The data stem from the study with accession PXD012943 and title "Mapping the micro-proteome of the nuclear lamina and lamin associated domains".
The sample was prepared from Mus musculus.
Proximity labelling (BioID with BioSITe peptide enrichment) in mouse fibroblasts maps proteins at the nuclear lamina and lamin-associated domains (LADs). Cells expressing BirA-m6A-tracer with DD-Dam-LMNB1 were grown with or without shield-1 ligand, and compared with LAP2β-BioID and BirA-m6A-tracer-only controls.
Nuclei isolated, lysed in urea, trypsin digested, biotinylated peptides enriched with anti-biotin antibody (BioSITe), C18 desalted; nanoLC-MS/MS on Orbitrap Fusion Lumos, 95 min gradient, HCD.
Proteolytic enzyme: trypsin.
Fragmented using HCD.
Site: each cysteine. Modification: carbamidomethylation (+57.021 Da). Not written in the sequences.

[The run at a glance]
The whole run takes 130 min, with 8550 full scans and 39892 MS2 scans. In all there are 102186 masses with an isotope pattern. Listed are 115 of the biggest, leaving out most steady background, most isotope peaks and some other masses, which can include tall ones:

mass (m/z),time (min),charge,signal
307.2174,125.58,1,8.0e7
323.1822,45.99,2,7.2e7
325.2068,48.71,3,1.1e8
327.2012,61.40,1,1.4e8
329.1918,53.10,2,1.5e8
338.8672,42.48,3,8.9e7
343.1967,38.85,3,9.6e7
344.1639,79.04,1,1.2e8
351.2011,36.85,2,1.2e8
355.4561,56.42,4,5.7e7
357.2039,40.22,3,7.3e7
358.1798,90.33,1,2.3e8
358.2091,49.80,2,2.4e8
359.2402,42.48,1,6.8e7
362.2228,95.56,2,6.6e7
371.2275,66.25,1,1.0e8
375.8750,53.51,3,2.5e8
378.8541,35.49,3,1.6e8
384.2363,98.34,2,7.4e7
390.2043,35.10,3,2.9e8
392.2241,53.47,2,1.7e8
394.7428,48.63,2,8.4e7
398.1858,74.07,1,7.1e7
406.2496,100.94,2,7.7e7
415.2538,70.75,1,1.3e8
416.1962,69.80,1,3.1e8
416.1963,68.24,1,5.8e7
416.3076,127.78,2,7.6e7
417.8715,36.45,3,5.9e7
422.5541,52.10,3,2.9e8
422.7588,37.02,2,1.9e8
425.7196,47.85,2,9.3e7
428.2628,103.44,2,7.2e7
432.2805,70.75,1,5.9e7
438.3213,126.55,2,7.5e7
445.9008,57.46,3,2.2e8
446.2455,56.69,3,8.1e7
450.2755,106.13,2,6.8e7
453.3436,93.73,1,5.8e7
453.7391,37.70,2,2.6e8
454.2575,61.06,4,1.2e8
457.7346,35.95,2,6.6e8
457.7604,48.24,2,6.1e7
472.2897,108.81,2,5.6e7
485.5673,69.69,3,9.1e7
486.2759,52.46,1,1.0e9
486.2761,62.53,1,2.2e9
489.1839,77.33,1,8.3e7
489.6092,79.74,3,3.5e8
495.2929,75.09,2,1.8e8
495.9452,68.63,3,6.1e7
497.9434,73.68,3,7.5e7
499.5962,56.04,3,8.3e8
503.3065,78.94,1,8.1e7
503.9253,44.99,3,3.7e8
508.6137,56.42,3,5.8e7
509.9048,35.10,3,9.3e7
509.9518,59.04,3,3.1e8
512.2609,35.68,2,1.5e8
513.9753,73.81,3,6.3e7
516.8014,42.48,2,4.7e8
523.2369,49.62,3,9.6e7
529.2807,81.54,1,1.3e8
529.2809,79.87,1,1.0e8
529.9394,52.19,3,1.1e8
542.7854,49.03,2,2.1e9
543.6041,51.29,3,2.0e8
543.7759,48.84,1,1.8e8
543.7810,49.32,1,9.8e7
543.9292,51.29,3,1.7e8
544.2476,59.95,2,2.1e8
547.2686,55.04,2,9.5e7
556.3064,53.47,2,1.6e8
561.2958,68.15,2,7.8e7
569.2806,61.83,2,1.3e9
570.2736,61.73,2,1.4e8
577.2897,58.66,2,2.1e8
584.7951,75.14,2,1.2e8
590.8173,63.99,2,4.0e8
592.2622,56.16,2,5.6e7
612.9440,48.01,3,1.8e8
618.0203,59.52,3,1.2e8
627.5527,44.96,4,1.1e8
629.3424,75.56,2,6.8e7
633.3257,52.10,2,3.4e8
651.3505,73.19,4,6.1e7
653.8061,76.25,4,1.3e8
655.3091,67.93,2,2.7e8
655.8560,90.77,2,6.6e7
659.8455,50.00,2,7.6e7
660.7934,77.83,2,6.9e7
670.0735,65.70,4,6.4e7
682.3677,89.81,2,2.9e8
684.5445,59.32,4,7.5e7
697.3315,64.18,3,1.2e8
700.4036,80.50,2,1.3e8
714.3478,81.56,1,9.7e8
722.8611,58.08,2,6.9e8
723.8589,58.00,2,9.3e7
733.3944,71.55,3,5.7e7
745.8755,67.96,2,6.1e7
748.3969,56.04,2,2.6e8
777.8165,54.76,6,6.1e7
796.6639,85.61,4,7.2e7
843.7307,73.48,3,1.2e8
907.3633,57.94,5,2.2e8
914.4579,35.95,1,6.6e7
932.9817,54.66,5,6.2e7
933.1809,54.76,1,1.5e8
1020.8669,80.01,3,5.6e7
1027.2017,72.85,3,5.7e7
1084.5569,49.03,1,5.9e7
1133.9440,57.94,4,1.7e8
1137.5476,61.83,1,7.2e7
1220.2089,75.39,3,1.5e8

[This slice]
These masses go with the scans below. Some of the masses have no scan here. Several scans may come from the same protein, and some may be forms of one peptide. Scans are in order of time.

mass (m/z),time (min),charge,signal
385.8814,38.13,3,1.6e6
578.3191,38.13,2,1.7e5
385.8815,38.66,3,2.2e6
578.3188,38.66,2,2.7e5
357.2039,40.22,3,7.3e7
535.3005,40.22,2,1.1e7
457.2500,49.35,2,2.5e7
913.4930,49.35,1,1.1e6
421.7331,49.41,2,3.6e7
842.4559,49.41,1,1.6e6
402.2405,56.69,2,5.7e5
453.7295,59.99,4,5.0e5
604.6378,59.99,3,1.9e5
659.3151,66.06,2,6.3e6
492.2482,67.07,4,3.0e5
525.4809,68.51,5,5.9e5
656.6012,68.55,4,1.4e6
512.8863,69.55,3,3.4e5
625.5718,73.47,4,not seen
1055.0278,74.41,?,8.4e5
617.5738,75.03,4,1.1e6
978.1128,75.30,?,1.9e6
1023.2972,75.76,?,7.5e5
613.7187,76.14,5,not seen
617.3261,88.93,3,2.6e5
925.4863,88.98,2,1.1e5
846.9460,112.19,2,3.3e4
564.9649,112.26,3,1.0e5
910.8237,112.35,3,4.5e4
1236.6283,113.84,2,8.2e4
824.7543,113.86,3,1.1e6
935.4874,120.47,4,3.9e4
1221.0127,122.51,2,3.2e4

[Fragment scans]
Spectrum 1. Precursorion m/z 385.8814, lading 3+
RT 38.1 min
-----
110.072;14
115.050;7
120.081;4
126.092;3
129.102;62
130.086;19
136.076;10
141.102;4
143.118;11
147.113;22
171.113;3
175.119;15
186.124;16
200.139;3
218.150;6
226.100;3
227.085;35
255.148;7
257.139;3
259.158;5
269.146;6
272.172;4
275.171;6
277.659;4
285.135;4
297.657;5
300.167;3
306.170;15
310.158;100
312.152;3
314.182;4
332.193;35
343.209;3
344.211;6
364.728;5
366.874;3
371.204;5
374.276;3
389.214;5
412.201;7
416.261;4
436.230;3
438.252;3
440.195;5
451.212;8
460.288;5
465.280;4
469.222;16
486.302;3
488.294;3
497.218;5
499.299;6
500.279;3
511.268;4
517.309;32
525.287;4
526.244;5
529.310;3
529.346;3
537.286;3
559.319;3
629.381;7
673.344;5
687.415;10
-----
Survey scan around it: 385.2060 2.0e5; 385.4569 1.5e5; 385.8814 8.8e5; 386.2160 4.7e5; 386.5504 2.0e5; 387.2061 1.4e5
Assignments: 147.113 y1 +K; 218.150 y2 +A; 275.171 y3 +G; 332.193 y4 +G; 460.288 y5 +K; 517.309 y6 +G; 259.158 y6(2+); 687.415 y8 +GL; 344.211 y8(2+); 366.874 y10(3+) +GK[Biotin]; 115.050 b2 +GG; 469.222 b3 +K[Biotin]; 526.244 b4 +G; 129.102 y1-H2O; 130.086 y1-NH3; 200.139 y2-H2O; 314.182 y4-H2O; 500.279 y6-NH3; 451.212 b3-H2O; 300.167 GKGG internal; 525.287 K[Biotin]GL internal
Candidate peptides:
1. GGK[Biotin]GLGKGGAK: 0.90
Protein: Histone H4 (H4c1, P62806)

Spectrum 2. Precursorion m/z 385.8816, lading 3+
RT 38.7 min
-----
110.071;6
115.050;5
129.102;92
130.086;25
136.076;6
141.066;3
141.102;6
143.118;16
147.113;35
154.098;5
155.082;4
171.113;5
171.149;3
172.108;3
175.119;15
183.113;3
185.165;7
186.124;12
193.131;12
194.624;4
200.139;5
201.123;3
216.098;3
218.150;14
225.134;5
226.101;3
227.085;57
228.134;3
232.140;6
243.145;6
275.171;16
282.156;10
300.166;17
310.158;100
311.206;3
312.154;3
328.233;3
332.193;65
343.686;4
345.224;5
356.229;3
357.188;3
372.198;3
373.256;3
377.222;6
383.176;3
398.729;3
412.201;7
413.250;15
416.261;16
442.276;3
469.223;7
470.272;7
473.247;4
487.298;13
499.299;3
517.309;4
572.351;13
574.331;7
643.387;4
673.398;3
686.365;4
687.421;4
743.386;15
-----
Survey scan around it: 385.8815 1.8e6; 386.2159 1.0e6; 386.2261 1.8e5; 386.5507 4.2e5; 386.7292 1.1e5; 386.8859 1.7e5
Same precursor as scan 1. A modification may sit on another residue here, which would move the fragments between the two sites. The peaks in common include scan 1's b2, y1, y2, y3 and y4.
Assignments: 147.113 y1 +K; 218.150 y2 +A; 275.171 y3 +G; 332.193 y4 +G; 686.365 y5 +K[Biotin]; 343.686 y5(2+); 743.386 y6 +G; 372.198 y6(2+); 115.050 b2 +GG; 243.145 b3 +K; 300.166 b4 +G; 413.250 b5 +L; 470.272 b6 +G; 129.102 y1-H2O; 130.086 y1-NH3; 200.139 y2-H2O; 201.123 y2-NH3; 225.134 b3-H2O; 282.156 b4-H2O; 442.276 a6; 228.134 GLG internal; 356.229 GKGL internal; 469.223 GK[Biotin]G internal
Candidate peptides:
1. GGKGLGK[Biotin]GGAK: 0.90
Protein: Histone H4 (H4c1, P62806)

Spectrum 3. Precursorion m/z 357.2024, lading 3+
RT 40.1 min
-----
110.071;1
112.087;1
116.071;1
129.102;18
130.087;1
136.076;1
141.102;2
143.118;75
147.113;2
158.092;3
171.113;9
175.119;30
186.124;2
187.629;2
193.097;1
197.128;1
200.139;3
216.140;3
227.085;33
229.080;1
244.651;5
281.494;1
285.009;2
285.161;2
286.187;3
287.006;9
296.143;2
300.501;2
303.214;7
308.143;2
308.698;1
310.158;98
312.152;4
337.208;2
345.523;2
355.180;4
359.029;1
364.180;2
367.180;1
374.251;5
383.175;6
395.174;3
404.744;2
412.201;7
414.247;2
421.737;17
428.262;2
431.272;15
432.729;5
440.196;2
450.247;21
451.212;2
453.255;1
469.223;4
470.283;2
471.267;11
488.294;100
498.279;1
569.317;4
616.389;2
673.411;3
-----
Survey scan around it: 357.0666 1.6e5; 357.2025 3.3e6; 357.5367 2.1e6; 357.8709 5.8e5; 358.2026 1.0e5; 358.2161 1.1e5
Assignments: 175.119 y1 +R; 303.214 y2 +K; 374.251 y3 +A; 187.629 y3(2+); 431.272 y4 +G; 216.140 y4(2+); 488.294 y5 +G; 244.651 y5(2+); 421.737 y6(2+) +K[Biotin]; 281.494 y6(3+); 450.247 y7(2+) +G; 300.501 y7(3+); 171.113 b2 +GL; 158.092 y1-NH3; 286.187 y2-NH3; 414.247 y4-NH3; 471.267 y5-NH3; 498.279 y8-NH3(2+); 143.118 a2; 200.139 a3; 412.201 GK[Biotin] internal; 469.223 GK[Biotin]G internal; 112.087 R-NH3 immonium
Candidate peptides:
1. GLGK[Biotin]GGAKR: 0.85
2. something unlisted: 0.15
Protein: Histone H4 (H4c1, P62806)

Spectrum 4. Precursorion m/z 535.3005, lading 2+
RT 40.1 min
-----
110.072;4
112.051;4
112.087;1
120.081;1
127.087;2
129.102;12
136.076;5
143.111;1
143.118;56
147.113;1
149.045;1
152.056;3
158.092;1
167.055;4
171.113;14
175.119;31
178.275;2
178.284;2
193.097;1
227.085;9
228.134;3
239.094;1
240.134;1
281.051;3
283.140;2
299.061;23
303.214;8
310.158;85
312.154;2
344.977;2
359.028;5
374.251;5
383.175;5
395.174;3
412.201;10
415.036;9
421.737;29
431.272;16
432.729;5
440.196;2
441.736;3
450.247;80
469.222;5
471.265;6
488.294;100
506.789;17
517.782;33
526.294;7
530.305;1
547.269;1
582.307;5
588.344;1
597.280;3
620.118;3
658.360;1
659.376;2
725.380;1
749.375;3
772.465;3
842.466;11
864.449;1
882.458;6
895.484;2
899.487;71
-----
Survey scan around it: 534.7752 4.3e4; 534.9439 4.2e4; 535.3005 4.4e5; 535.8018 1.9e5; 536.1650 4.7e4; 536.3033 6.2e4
Same neutral mass as scan 3, in a different charge state and at about the same time. The peaks in common include scan 3's b2, y1, y2, y3, y4, y5, y6(2+) and y7(2+).
Assignments: 175.119 y1 +R; 303.214 y2 +K; 374.251 y3 +A; 431.272 y4 +G; 488.294 y5 +G; 842.466 y6 +K[Biotin]; 421.737 y6(2+); 899.487 y7 +G; 450.247 y7(2+); 506.789 y8(2+) +L; 171.113 b2 +GL; 228.134 b3 +G; 582.307 b4 +K[Biotin]; 895.484 b8; 158.092 y1-NH3; 471.265 y5-NH3; 882.458 y7-NH3; 441.736 y7-NH3(2+); 283.140 b4-NH3(2+); 749.375 b7-H2O; 143.118 a2; 526.294 parent-H2O(2+); 412.201 GK[Biotin] internal; 469.222 GK[Biotin]G internal; 112.087 R-NH3 immonium
Candidate peptides:
1. GLGK[Biotin]GGAKR: 0.90
Protein: Histone H4 (H4c1, P62806)

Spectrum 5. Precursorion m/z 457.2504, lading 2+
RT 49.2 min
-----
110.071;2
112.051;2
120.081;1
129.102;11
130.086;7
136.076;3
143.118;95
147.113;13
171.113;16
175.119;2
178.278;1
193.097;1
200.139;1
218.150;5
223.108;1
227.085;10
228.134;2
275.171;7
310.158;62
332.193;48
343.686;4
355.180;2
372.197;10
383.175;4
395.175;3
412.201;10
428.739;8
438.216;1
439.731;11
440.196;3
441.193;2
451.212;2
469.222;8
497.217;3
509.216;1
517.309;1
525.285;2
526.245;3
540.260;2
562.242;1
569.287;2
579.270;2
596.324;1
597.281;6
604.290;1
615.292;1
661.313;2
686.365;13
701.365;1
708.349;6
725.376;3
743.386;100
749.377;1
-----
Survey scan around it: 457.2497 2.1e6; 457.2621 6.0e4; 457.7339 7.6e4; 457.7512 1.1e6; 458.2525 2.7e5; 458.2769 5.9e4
Against scan 3, this peptide measures about 156.10 Da lighter. Recurring here: scan 3's b2. Moved by the same mass, divided by the ion's charge: scan 3's y2 to 147.113 (y1 here), y3 to 218.150 (y2 here), y4 to 275.171 (y3 here), y5 to 332.193 (y4 here), y6(2+) to 343.686 (y5(2+) here).
Assignments: 147.113 y1 +K; 218.150 y2 +A; 275.171 y3 +G; 332.193 y4 +G; 686.365 y5 +K[Biotin]; 343.686 y5(2+); 743.386 y6 +G; 372.197 y6(2+); 428.739 y7(2+) +L; 171.113 b2 +GL; 228.134 b3 +G; 129.102 y1-H2O; 130.086 y1-NH3; 749.377 b7-H2O; 143.118 a2; 200.139 a3; 412.201 GK[Biotin] internal; 469.222 GK[Biotin]G internal; 525.285 LGK[Biotin] internal; 526.245 GK[Biotin]GG internal; 540.260 K[Biotin]GGA internal
Candidate peptides:
1. GLGK[Biotin]GGAK: 0.90
Protein: Histone H4 (H4c1, P62806)

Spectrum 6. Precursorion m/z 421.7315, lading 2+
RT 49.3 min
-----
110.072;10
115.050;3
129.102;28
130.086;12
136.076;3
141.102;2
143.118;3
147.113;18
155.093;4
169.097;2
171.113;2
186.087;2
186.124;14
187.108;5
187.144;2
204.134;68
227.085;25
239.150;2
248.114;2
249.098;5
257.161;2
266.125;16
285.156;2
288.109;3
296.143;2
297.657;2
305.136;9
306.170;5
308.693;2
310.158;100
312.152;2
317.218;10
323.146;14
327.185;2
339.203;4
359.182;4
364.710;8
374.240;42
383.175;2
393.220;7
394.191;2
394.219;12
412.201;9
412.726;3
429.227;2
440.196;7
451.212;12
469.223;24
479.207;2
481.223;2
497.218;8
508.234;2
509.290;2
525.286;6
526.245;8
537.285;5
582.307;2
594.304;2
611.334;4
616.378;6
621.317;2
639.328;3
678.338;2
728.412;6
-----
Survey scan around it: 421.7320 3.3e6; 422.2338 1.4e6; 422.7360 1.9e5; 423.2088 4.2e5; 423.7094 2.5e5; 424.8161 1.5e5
Compared with scan 1, the neutral mass is about 313.17 Da lighter. Recurring here: that scan's b2, b3, b4 and y1. Shifted by that mass: that scan's y6 to 204.134 (y2 here), y8 to 374.240 (y4 here).
Assignments: 147.113 y1 +K; 204.134 y2 +G; 317.218 y3 +L; 374.240 y4 +G; 728.412 y5 +K[Biotin]; 364.710 y5(2+); 393.220 y6(2+) +G; 115.050 b2 +GG; 469.223 b3 +K[Biotin]; 526.245 b4 +G; 639.328 b5 +L; 129.102 y1-H2O; 130.086 y1-NH3; 186.124 y2-H2O; 187.108 y2-NH3; 451.212 b3-H2O; 508.234 b4-H2O; 621.317 b5-H2O; 678.338 b6-H2O; 611.334 a5; 412.726 parent-H2O(2+); 143.118 GL-CO internal; 171.113 GL internal; 412.201 GK[Biotin] internal; 525.286 K[Biotin]GL internal; 582.307 GK[Biotin]GL internal
Candidate peptides:
1. GGK[Biotin]GLGK: 0.90
Protein: Histone H4 (H4c1, P62806)

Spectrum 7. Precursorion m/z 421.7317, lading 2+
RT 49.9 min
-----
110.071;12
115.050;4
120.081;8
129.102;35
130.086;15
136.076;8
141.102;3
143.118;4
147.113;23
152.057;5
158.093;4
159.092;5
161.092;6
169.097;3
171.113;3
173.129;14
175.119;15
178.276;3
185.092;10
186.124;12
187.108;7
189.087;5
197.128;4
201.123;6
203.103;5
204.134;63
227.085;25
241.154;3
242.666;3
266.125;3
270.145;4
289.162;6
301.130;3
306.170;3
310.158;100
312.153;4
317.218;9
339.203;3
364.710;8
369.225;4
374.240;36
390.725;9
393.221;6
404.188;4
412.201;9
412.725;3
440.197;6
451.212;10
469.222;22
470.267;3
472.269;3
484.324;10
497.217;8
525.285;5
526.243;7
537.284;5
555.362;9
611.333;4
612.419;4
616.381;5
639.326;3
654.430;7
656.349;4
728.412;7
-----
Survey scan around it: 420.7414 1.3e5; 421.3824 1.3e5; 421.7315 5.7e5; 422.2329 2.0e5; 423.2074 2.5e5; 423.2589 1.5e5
Same precursor as scan 6. The peaks in common include that scan's b5, y1, y2, y3, y4, y5, y5(2+) and y6(2+).
Assignments: 147.113 y1 +K; 204.134 y2 +G; 317.218 y3 +L; 374.240 y4 +G; 728.412 y5 +K[Biotin]; 364.710 y5(2+); 393.221 y6(2+) +G; 115.050 b2 +GG; 469.222 b3 +K[Biotin]; 526.243 b4 +G; 639.326 b5 +L; 129.102 y1-H2O; 130.086 y1-NH3; 186.124 y2-H2O; 187.108 y2-NH3; 451.212 b3-H2O; 611.333 a5; 412.725 parent-H2O(2+); 525.285 K[Biotin]GL internal
Candidate peptides:
1. GGK[Biotin]GLGK: 0.90
Protein: Histone H4 (H4c1, P62806)

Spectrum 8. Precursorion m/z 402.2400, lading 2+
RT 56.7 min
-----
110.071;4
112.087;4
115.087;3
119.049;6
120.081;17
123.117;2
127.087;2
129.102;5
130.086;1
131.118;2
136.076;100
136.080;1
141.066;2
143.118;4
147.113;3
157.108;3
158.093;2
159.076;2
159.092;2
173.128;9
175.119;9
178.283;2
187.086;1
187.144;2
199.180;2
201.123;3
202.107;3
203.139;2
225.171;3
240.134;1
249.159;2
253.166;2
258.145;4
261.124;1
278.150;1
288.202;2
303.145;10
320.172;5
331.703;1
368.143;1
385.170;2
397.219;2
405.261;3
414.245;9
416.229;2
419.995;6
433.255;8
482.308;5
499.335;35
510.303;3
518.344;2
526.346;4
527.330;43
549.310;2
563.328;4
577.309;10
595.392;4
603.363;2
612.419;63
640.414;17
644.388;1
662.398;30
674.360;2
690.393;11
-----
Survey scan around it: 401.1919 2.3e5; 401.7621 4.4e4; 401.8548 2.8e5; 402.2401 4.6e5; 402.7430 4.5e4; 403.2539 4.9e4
Assignments: 147.113 y1 +K; 258.145 b3 +AVS; 414.245 b4 +R; 129.102 y1-H2O; 130.086 y1-NH3; 240.134 b3-H2O; 397.219 b4-NH3; 143.118 a2; 112.087 R-NH3 immonium
Candidate peptides:
1. AVSRAATK: 0.55
2. something unlisted: 0.45
Protein: Autophagy-related protein 16-1 (Atg16l1, Q8C0J2), if the peptide is right

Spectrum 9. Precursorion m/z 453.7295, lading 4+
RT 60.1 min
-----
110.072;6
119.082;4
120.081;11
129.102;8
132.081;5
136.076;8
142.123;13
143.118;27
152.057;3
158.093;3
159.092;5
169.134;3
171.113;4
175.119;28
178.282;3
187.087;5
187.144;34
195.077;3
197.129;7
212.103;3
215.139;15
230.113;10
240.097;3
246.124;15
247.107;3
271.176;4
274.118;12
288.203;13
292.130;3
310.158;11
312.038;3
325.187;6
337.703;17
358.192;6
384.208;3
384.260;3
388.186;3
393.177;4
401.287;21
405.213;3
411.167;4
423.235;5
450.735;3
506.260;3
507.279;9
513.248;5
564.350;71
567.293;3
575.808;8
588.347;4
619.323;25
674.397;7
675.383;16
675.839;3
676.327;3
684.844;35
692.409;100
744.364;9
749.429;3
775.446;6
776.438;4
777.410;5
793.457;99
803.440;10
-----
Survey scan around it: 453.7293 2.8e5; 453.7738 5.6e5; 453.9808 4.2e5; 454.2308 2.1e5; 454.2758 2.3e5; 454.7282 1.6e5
Assignments: 175.119 y1 +R; 744.364 y7; 450.735 y8(2+) +R; 507.279 y9(2+) +L; 575.808 y10(2+) +H; 384.208 y10(3+); 619.323 y11(2+) +S; 684.844 y12(2+) +M; 171.113 b2 +GL; 675.839 b12(2+); 158.093 y1-NH3; 567.293 y10-NH3(2+); 676.327 y12-NH3(2+); 143.118 a2; 110.072 H immonium; 159.092 W immonium
Candidate peptides:
1. GLSWMSHLRPGQASER: 0.99
Protein: Pogo transposable element with ZNF domain (Pogz, Q8BZH4)

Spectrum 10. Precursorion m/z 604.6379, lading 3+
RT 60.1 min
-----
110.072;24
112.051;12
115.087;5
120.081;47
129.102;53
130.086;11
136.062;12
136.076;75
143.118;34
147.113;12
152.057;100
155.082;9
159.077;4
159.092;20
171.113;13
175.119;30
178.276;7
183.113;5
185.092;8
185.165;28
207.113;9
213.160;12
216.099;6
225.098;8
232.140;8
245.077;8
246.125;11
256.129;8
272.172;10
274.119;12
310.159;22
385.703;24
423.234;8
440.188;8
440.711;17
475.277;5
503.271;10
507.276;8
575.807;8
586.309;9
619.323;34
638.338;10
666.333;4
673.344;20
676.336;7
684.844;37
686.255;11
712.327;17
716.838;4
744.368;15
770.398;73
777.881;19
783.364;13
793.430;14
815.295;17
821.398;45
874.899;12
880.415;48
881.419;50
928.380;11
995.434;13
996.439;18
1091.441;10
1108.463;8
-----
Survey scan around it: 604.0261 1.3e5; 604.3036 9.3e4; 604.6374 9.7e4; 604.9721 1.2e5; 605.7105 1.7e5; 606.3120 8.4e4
The same neutral mass as scan 9, at another charge and at about the same time. The peaks in common include that scan's b2, y1, y7, y9(2+), y10(2+), y11(2+) and y12(2+).
Assignments: 175.119 y1 +R; 744.368 y7; 507.276 y9(2+) +LR; 575.807 y10(2+) +H; 619.323 y11(2+) +S; 684.844 y12(2+) +M; 777.881 y13(2+) +W; 821.398 y14(2+) +S; 171.113 b2 +GL; 676.336 y12-NH3(2+); 143.118 a2; 110.072 H immonium; 159.092 W immonium
Candidate peptides:
1. GLSWMSHLRPGQASER: 0.99
Protein: Pogo transposable element with ZNF domain (Pogz, Q8BZH4)

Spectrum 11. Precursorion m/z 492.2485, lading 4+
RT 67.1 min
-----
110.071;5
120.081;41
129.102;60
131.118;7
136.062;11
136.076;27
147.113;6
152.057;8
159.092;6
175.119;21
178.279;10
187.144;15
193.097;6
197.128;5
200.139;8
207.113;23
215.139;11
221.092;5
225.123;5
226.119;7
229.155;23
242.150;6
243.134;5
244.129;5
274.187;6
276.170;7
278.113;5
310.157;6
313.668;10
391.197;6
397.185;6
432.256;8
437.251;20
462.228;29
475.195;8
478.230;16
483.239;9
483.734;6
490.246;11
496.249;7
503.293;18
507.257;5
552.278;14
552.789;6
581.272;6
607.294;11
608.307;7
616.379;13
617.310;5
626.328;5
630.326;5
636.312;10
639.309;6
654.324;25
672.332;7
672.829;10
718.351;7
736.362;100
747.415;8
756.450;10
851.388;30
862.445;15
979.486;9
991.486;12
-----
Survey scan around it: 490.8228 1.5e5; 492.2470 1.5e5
Assignments: 175.119 y1 +R; 274.187 y2 +V; 437.251 y3 +Y; 552.278 y4 +D; 639.309 y5 +S; 736.362 y6 +P; 851.388 y7 +D; 979.486 y8 +K; 490.246 y8(2+); 607.294 y10(2+) +SF; 507.257 b5; 654.324 b6 +F; 718.351 y6-H2O; 636.312 b6-H2O; 626.328 a6; 193.097 GY-CO internal; 221.092 GY internal; 244.129 KD internal; 276.170 FK internal; 278.113 GYG internal; 391.197 FKD internal; 478.230 SFKD internal; 120.081 F immonium; 136.076 Y immonium
Candidate peptides:
1. TKGYGFVSFKDPSDYVR: 0.99
Protein: RNA-binding protein 42 (Rbm42, Q91V81)
Probably co-isolated: IQELEDMLAKER, 3+, precursor 492.26. Ions: 242.150 b2; 432.256 y3; 503.293 y4; 616.379 y5; 747.415 y6; 862.445 y7; 991.486 y8

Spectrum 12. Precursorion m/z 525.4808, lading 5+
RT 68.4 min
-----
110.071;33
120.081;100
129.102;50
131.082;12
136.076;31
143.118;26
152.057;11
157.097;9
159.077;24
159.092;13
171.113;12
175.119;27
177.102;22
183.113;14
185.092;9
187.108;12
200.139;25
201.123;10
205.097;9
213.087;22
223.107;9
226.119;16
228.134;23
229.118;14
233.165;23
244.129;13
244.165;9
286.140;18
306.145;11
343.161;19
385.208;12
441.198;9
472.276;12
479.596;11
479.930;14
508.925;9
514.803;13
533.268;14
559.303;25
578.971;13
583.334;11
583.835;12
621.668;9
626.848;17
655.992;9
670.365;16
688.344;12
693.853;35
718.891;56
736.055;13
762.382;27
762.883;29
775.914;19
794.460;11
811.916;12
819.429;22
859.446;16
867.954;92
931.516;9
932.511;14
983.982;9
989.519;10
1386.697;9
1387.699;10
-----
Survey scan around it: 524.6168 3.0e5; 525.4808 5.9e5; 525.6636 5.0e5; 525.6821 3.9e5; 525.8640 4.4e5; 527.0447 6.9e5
Assignments: 175.119 y1 +R; 514.803 y8(2+); 583.334 y9(2+) +H; 626.848 y10(2+) +S; 670.365 y11(2+) +S; 718.891 y12(2+) +P; 479.596 y12(3+); 775.914 y13(2+) +N; 819.429 y14(2+) +S; 867.954 y15(2+) +P; 578.971 y15(3+); 621.668 y16(3+) +K; 989.519 y17(2+) +D; 159.077 b2 +TG; 306.145 b3 +F; 533.268 b5 +IN; 859.446 y15-NH3(2+); 131.082 a2; 143.118 VA-CO internal; 157.097 PS-CO internal; 171.113 VA internal; 177.102 GF-CO internal; 185.092 PS internal; 200.139 IN-CO internal; 201.123 LD-CO internal; 205.097 GF internal; 228.134 IN internal; 229.118 LD internal; 244.129 DK internal; 343.161 NLD internal; 110.071 H immonium; 120.081 F immonium; 159.092 W immonium; 479.930 y12(3+) isotope; 583.835 y9(2+) isotope
Candidate peptides:
1. TGFINLDKPSNPSSHEVVAWIRR: 0.99
Protein: H/ACA ribonucleoprotein complex subunit DKC1 (Dkc1, Q9ESX5)

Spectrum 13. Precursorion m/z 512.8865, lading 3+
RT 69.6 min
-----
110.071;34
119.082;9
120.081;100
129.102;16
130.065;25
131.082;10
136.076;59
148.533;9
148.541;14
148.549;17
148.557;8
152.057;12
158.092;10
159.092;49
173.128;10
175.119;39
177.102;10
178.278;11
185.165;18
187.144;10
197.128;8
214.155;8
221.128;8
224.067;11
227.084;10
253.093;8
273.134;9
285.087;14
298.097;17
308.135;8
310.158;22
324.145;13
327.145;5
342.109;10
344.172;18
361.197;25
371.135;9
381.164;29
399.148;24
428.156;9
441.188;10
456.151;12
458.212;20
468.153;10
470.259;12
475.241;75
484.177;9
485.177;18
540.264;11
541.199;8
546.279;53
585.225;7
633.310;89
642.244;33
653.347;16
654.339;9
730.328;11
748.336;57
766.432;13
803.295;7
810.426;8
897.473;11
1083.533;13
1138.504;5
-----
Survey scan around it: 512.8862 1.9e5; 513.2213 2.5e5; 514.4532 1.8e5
Assignments: 175.119 y1 +R; 361.197 y2 +W; 475.241 y3 +N; 546.279 y4 +A; 633.310 y5 +S; 748.336 y6 +D; 1138.504 y9 +WGF; 399.148 b3 +TCH; 585.225 b4 +W; 642.244 b5 +G; 158.092 y1-NH3; 344.172 y2-NH3; 458.212 y3-NH3; 730.328 y6-H2O; 298.097 CH internal; 324.145 HW internal; 381.164 HWG internal; 484.177 CHW internal; 541.199 CHWG internal; 110.071 H immonium; 120.081 F immonium; 159.092 W immonium
Candidate peptides:
1. TCHWGFDSANWR: 0.99
Protein: Ski oncogene (Ski, Q60698)

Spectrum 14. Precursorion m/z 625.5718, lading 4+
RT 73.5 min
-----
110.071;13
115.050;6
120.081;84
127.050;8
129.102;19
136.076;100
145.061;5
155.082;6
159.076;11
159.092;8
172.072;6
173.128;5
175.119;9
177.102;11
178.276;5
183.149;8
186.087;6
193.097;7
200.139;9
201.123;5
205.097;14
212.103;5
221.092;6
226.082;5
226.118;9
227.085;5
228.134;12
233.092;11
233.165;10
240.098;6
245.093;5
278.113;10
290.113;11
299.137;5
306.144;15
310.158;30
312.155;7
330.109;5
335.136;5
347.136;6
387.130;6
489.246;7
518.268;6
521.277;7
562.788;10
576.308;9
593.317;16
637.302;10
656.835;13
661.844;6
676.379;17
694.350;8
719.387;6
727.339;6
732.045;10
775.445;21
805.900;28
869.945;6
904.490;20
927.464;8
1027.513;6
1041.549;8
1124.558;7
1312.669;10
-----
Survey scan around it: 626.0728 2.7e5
Against scan 12, this peptide measures about 124.11 Da lighter. Recurring here: that scan's b2, b3 and y1. Moved by the same mass, divided by the ion's charge: scan 12's y9(2+) to 521.277 (y8(2+) here), y12(2+) to 656.835 (y11(2+) here), y15(2+) to 805.900 (y14(2+) here), y17(2+) to 927.464 (y16(2+) here).
Assignments: 175.119 y1 +R; 676.379 y5; 775.445 y6 +V; 904.490 y7 +E; 1041.549 y8 +H; 521.277 y8(2+); 1312.669 y11 +PSS; 656.835 y11(2+); 805.900 y14(2+) +PSN; 869.945 y15(2+) +K; 927.464 y16(2+) +D; 694.350 y18(3+) +NL; 732.045 y19(3+) +I; 159.076 b2 +TG; 306.144 b3 +F; 489.246 y3-NH3; 299.137 PSN internal; 110.071 H immonium; 120.081 F immonium; 159.092 W immonium
Candidate peptides:
1. TGFINLDKPSNPSSHEVVAW[Dioxidation]IR: 0.85
2. something unlisted: 0.15
Protein: H/ACA ribonucleoprotein complex subunit DKC1 (Dkc1, Q9ESX5)

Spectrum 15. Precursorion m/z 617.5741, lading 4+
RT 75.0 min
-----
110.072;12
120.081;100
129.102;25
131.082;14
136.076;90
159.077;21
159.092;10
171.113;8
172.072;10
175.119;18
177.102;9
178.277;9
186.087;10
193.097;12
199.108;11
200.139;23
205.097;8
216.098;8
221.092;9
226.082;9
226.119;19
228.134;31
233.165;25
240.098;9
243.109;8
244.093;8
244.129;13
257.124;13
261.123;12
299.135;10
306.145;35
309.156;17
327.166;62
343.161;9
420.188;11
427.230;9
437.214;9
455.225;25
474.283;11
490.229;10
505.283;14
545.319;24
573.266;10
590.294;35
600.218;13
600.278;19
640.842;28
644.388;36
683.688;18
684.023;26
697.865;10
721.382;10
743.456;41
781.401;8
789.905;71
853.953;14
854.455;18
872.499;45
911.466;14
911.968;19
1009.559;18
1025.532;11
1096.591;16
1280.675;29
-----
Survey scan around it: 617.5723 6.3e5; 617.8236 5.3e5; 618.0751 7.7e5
Against scan 14, the neutral mass is about 31.99 Da lighter. Recurring here: scan 14's b2, b3 and y1. Shifted by that mass, divided by the ion's charge: scan 14's y5 to 644.388, y6 to 743.456, y7 to 872.499, y8 to 1009.559, y8(2+) to 505.283.
Assignments: 175.119 y1 +R; 474.283 y3 +WI; 545.319 y4 +A; 644.388 y5 +V; 743.456 y6 +V; 872.499 y7 +E; 1009.559 y8 +H; 505.283 y8(2+); 1096.591 y9 +S; 1280.675 y11 +PS; 640.842 y11(2+); 697.865 y12(2+) +N; 789.905 y14(2+) +PS; 853.953 y15(2+) +K; 911.466 y16(2+) +D; 683.688 y18(3+) +NL; 721.382 y19(3+) +I; 159.077 b2 +TG; 306.145 b3 +F; 131.082 a2; 171.113 VA internal; 177.102 GF-CO internal; 200.139 IN-CO internal; 205.097 GF internal; 228.134 IN internal; 244.129 DK internal; 299.135 PSN internal; 343.161 NLD internal; 427.230 KPSN internal; 110.072 H immonium; 120.081 F immonium; 159.092 W immonium; 684.023 y18(3+) isotope; 854.455 y15(2+) isotope; 911.968 y16(2+) isotope
Candidate peptides:
1. TGFINLDKPSNPSSHEVVAWIR: 0.99
Protein: H/ACA ribonucleoprotein complex subunit DKC1 (Dkc1, Q9ESX5)

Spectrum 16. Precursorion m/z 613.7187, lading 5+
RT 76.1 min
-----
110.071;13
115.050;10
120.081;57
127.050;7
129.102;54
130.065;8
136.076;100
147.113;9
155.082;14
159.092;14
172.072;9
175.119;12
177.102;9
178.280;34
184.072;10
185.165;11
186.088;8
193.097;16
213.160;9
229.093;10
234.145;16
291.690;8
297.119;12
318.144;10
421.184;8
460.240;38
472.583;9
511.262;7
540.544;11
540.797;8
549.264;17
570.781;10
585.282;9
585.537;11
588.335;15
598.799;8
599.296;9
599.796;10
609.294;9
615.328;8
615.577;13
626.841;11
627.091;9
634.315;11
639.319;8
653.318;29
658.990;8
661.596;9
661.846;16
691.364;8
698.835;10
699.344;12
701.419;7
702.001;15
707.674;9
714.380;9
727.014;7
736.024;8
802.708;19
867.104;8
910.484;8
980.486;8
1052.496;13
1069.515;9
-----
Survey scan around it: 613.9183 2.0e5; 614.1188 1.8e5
Assignments: 147.113 y1 +K; 234.145 y2 +S; 460.240 y4 +PE; 588.335 y5 +K; 701.419 y6 +I; 714.380 y12(2+); 549.264 b9(2+); 598.799 b10(2+) +V; 634.315 b11(2+) +A; 698.835 b12(2+) +E; 658.990 b17(3+); 1052.496 b18(2+) +E; 702.001 b18(3+); 129.102 y1-H2O; 110.071 H immonium; 120.081 F immonium; 599.296 b10(2+) isotope; 599.796 b10(2+) 2nd isotope; 699.344 b12(2+) isotope
Candidate peptides:
1. DRKPLQEDDVAEIQHAEEFLIKPESK: 0.90
Protein: H/ACA ribonucleoprotein complex subunit DKC1 (Dkc1, Q9ESX5)

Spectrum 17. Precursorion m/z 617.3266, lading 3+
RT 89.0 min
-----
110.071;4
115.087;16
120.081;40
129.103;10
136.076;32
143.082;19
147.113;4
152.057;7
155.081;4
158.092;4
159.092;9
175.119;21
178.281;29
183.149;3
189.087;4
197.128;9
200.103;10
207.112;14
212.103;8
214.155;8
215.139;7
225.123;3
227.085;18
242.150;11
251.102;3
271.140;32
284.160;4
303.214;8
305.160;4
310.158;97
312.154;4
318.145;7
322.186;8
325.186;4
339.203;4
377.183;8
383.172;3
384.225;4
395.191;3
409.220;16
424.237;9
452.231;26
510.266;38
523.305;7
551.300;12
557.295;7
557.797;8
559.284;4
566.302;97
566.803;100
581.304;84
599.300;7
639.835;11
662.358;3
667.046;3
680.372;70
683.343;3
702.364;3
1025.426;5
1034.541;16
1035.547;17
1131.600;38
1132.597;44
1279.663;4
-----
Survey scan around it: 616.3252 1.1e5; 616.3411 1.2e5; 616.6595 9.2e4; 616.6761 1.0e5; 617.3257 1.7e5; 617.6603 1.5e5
Assignments: 175.119 y1 +R; 322.186 y2 +F; 409.220 y3 +S; 510.266 y4 +T; 581.304 y5 +A; 680.372 y6 +V; 1034.541 y7 +K[Biotin]; 1131.600 y8 +P; 566.302 y8(2+); 639.835 y9(2+) +F; 143.082 b2 +AA; 271.140 b3 +Q; 384.225 b4 +L; 158.092 y1-NH3; 305.160 y2-NH3; 662.358 y6-H2O; 557.295 y8-H2O(2+); 115.087 a2; 189.087 TS internal; 197.128 LT-H2O internal; 200.103 AQ internal; 214.155 QL-CO internal; 215.139 LT internal; 242.150 QL internal; 424.237 PK[Biotin]-CO internal; 452.231 PK[Biotin] internal; 551.300 PK[Biotin]V internal; 599.300 FPK[Biotin] internal; 120.081 F immonium; 557.797 y8-H2O(2+) isotope; 566.803 y8(2+) isotope; 1035.547 y7 isotope; 1132.597 y8 isotope
Candidate peptides:
1. AAQLTSFPK[Biotin]VATSFR: 0.90
Protein: Pogo transposable element with ZNF domain (Pogz, Q8BZH4)

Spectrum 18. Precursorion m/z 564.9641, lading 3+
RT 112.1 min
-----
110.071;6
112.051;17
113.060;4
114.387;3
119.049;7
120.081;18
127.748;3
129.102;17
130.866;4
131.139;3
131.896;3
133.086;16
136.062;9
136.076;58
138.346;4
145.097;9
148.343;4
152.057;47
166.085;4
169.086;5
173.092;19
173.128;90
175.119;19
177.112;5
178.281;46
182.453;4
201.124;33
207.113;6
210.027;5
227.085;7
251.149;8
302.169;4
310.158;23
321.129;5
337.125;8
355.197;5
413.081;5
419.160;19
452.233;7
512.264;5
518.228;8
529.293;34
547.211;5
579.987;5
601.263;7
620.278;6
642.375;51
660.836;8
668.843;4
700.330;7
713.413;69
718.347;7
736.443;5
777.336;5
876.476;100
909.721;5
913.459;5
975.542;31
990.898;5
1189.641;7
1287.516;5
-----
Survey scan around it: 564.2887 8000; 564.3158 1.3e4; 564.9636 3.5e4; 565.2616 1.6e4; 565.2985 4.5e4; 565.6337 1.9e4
Assignments: 175.119 y1 +R; 529.293 y2 +K[Biotin]; 642.375 y3 +L; 713.413 y4 +A; 876.476 y5 +Y; 975.542 y6 +V; 1189.641 y8 +DV; 201.124 b2 +TV; 302.169 b3 +T; 718.347 b7; 512.264 y2-NH3; 355.197 b4-H2O; 601.263 b6-H2O; 700.330 b7-H2O; 173.128 a2; 145.097 TA-CO internal; 173.092 TA internal; 419.160 TAMD internal; 136.076 Y immonium
Candidate peptides:
1. TVTAMDVVYALK[Biotin]R: 0.90
Protein: Histone H4 (H4c1, P62806)

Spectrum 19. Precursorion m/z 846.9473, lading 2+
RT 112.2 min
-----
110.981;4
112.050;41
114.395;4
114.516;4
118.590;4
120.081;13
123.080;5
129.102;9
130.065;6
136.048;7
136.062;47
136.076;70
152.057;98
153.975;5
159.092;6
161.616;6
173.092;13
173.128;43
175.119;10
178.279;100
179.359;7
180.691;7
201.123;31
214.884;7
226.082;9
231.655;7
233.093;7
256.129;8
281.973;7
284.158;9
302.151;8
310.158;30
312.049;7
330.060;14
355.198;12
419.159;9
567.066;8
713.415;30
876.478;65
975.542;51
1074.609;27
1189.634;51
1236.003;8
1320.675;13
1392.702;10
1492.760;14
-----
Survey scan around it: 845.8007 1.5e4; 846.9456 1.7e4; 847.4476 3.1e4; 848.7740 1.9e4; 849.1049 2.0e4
The same neutral mass as scan 18, at another charge and at about the same time. Shared peaks include that scan's b2, y1, y4, y5, y6 and y8.
Assignments: 175.119 y1 +R; 713.415 y4 +ALK[Biotin]; 876.478 y5 +Y; 975.542 y6 +V; 1074.609 y7 +V; 1189.634 y8 +D; 1320.675 y9 +M; 1492.760 y11 +TA; 201.123 b2 +TV; 284.158 b3-H2O; 355.198 b4-H2O; 173.128 a2; 173.092 TA internal; 419.159 TAMD internal; 136.076 Y immonium
Candidate peptides:
1. TVTAMDVVYALK[Biotin]R: 0.90
Protein: Histone H4 (H4c1, P62806)

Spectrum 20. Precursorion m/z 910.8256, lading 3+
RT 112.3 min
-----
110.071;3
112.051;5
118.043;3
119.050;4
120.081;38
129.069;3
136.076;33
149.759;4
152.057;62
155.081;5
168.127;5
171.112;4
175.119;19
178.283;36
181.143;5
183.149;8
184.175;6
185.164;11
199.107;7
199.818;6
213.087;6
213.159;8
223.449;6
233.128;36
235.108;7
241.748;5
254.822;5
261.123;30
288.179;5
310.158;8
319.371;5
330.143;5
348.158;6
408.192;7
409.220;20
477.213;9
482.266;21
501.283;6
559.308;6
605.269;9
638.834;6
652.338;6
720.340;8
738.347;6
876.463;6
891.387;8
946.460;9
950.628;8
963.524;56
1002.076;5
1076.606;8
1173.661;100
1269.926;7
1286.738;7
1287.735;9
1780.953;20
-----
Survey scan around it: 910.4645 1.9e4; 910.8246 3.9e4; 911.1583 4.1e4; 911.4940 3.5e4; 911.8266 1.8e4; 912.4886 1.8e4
Assignments: 175.119 y1 +R; 409.220 y3 +AY; 652.338 y5 +KD; 963.524 y8 +PTI; 482.266 y8(2+); 1076.606 y9 +L; 1173.661 y10 +P; 1286.738 y11 +L; 1780.953 y15; 213.159 b2 +VI; 185.164 a2; 171.112 TP-CO internal; 199.107 TP internal; 233.128 PY-CO internal; 235.108 SF internal; 261.123 PY internal; 408.192 PYF internal; 738.347 PYFTQT internal; 120.081 F immonium; 136.076 Y immonium; 1287.735 y11 isotope
Candidate peptides:
1. VIPYFTQTPYSFLPLPTIKDAYR: 0.90
Protein: Basement membrane-specific heparan sulfate proteoglycan core protein (Hspg2, Q05793)

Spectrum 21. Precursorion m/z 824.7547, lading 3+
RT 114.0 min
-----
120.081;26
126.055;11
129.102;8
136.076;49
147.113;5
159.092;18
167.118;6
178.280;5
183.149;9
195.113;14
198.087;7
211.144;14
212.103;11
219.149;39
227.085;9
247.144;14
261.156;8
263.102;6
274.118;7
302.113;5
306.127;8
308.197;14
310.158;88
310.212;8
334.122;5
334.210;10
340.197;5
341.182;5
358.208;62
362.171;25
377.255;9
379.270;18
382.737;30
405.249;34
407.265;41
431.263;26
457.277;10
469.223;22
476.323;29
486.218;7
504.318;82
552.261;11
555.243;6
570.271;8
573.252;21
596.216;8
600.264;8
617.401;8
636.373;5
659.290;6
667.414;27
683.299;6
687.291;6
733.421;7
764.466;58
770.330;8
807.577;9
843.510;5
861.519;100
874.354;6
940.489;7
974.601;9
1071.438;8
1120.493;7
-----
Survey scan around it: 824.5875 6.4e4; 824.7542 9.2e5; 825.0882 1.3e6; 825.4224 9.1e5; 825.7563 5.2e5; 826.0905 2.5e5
Assignments: 147.113 y1 +K; 261.156 y2 +N; 358.208 y3 +P; 457.277 y4 +V; 667.414 y6 +PL; 334.210 y6(2+); 764.466 y7 +P; 382.737 y7(2+); 861.519 y8 +P; 431.263 y8(2+); 974.601 y9 +L; 247.144 b2 +VF; 362.171 b3 +D; 1120.493 b7; 129.102 y1-H2O; 340.197 y3-H2O; 341.182 y3-NH3; 659.290 b9-H2O(2+); 219.149 a2; 167.118 PP-CO internal; 183.149 LP-CO internal; 195.113 PP internal; 211.144 LP internal; 212.103 PN internal; 263.102 FD internal; 274.118 WS internal; 302.113 DW internal; 308.197 LPP internal; 310.212 PLV internal; 405.249 LPPP internal; 407.265 PPLV internal; 469.223 K[Biotin]N internal; 486.218 MK[Biotin] internal; 504.318 PPPLV internal; 552.261 K[Biotin]NT-H2O internal; 555.243 SMK[Biotin]-H2O internal; 570.271 K[Biotin]NT internal; 573.252 SMK[Biotin] internal; 600.264 MK[Biotin]N internal; 687.291 SMK[Biotin]N internal; 120.081 F immonium; 136.076 Y immonium; 159.092 W immonium
Candidate peptides:
1. VFDWSMK[Biotin]NTYLPPPLVPNK: 0.90
Protein: Pogo transposable element with ZNF domain (Pogz, Q8BZH4)

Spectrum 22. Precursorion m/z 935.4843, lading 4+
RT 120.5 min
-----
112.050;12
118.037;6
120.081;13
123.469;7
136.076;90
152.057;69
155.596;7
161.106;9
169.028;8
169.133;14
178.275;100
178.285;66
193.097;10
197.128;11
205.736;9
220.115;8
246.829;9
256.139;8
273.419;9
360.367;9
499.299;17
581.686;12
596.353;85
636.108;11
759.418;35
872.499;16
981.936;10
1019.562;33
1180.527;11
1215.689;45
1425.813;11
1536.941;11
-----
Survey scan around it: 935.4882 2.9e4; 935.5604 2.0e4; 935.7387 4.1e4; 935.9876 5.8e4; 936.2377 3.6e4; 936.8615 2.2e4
Assignments: 499.299 y4; 596.353 y5 +P; 759.418 y6 +Y; 872.499 y7 +L; 1019.562 y8 +F; 1215.689 y10 +PV; 1425.813 y12 +PL; 169.133 VP-CO internal; 197.128 VP internal; 120.081 F immonium; 136.076 Y immonium
Candidate peptides:
1. TVPVSSNDAPSGTLQEAAALTSTDPLPVFLYPPVQR: 0.60
2. something unlisted: 0.40
Protein: Pogo transposable element with ZNF domain (Pogz, Q8BZH4), if the peptide is right

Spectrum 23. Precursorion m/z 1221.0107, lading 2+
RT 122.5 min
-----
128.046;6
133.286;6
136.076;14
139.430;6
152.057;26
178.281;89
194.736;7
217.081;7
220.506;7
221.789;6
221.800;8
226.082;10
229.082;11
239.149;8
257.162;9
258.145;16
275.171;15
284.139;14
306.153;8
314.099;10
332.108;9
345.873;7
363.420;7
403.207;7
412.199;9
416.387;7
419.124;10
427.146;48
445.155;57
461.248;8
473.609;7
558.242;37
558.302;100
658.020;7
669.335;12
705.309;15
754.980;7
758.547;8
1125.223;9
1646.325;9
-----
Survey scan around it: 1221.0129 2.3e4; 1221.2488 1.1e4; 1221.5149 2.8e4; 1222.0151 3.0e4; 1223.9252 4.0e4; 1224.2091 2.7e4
Assignments: 275.171 y2 +QK; 461.248 y3 +W; 558.302 y4 +P; 229.082 b2 +[Acetyl]-AD; 445.155 b4 +TD; 558.242 b5 +L; 705.309 b6 +F; 257.162 y2-H2O; 258.145 y2-NH3; 669.335 y5-H2O; 427.146 b4-H2O; 217.081 DT internal; 284.139 PW internal; 314.099 DTD-H2O internal; 332.108 DTD internal; 412.199 PWQ internal; 419.124 ECE internal
Candidate peptides:
1. [Acetyl]-ADTDLFMECEEEELEPWQK: 0.90
Protein: Pogo transposable element with ZNF domain (Pogz, Q8BZH4)

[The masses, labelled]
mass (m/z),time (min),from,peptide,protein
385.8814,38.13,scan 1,GGK[Biotin]GLGKGGAK,H4c1
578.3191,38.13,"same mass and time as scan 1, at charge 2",GGK[Biotin]GLGKGGAK,H4c1
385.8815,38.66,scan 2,GGKGLGK[Biotin]GGAK,H4c1
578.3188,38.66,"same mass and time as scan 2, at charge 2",GGKGLGK[Biotin]GGAK,H4c1
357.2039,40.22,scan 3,GLGK[Biotin]GGAKR,H4c1
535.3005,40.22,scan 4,GLGK[Biotin]GGAKR,H4c1
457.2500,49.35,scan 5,GLGK[Biotin]GGAK,H4c1
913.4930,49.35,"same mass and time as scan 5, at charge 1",GLGK[Biotin]GGAK,H4c1
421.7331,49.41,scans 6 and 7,GGK[Biotin]GLGK,H4c1
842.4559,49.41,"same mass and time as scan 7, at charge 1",GGK[Biotin]GLGK,H4c1
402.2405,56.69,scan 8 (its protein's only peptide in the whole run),AVSRAATK (uncertain),"Atg16l1, if the peptide is right (rests on one peptide)"
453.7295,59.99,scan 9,GLSWMSHLRPGQASER,Pogz
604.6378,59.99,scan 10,GLSWMSHLRPGQASER,Pogz
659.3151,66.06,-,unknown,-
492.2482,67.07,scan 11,TKGYGFVSFKDPSDYVR,Rbm42
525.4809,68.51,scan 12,TGFINLDKPSNPSSHEVVAWIRR,Dkc1
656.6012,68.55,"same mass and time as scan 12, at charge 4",TGFINLDKPSNPSSHEVVAWIRR,Dkc1
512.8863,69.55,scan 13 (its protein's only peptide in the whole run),TCHWGFDSANWR,Ski (rests on one peptide)
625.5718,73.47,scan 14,TGFINLDKPSNPSSHEVVAW[Dioxidation]IR,Dkc1
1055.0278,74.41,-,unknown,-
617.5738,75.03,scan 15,TGFINLDKPSNPSSHEVVAWIR,Dkc1
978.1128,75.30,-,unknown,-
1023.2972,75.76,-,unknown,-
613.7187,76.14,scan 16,DRKPLQEDDVAEIQHAEEFLIKPESK,Dkc1
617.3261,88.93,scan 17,AAQLTSFPK[Biotin]VATSFR,Pogz
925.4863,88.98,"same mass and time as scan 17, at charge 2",AAQLTSFPK[Biotin]VATSFR,Pogz
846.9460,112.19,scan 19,TVTAMDVVYALK[Biotin]R,H4c1
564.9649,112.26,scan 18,TVTAMDVVYALK[Biotin]R,H4c1
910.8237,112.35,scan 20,VIPYFTQTPYSFLPLPTIKDAYR,Hspg2
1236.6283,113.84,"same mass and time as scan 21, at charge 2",VFDWSMK[Biotin]NTYLPPPLVPNK,Pogz
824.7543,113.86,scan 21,VFDWSMK[Biotin]NTYLPPPLVPNK,Pogz
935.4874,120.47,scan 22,TVPVSSNDAPSGTLQEAAALTSTDPLPVFLYPPVQR (uncertain),"Pogz, if the peptide is right"
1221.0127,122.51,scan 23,[Acetyl]-ADTDLFMECEEEELEPWQK,Pogz

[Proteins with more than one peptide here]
- Scans 1, 2, 3, 4, 5, 6, 7, 18 and 19: 5 peptides of Histone H4 (H4c1, P62806). These scans cover residues 7-18 and 81-93 of its 103 residues.
- Scans 9, 10, 17, 21 and 23: 4 peptides of Pogo transposable element with ZNF domain (Pogz, Q8BZH4). These scans cover residues 2-20, 478-492 and 845-879 of its 1409 residues. Scan 22 may belong here too.
- Scans 12, 14, 15 and 16: 3 peptides of H/ACA ribonucleoprotein complex subunit DKC1 (Dkc1, Q9ESX5). These scans cover residues 18-43 and 89-111 of its 509 residues.